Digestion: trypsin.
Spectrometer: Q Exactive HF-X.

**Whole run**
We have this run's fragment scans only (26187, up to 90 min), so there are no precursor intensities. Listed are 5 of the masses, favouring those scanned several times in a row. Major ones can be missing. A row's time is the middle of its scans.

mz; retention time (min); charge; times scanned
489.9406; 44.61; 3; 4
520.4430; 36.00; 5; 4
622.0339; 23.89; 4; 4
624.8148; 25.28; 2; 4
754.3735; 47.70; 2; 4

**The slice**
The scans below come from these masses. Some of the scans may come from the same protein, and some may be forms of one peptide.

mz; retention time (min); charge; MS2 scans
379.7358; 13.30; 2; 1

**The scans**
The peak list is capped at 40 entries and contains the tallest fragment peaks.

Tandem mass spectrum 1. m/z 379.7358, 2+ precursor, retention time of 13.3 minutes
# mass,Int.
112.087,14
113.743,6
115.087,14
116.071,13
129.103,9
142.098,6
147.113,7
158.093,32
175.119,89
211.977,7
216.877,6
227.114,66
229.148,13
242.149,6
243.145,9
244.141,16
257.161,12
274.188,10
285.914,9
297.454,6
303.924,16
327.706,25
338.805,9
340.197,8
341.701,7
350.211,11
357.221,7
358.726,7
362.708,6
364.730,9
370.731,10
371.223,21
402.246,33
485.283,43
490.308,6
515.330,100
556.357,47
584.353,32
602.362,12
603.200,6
Possible peptides:
1) RSLAGVR - 95%
Labelled peaks:
515.330: y5
175.119: y1
227.114: b2-NH3
556.357: a6
485.283: b5
402.246: y4
158.093: y1-NH3
584.353: b6
371.223: prec-NH3(2+)
244.141: b2
112.087: imm(R-NH3)
602.362: y6
257.161: y2-NH3
370.731: prec-H2O(2+)
274.188: y2
243.145: b5(2+)
340.197: b3-NH3
357.221: b3
242.149: LAG internal

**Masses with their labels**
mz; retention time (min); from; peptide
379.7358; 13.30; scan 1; RSLAGVR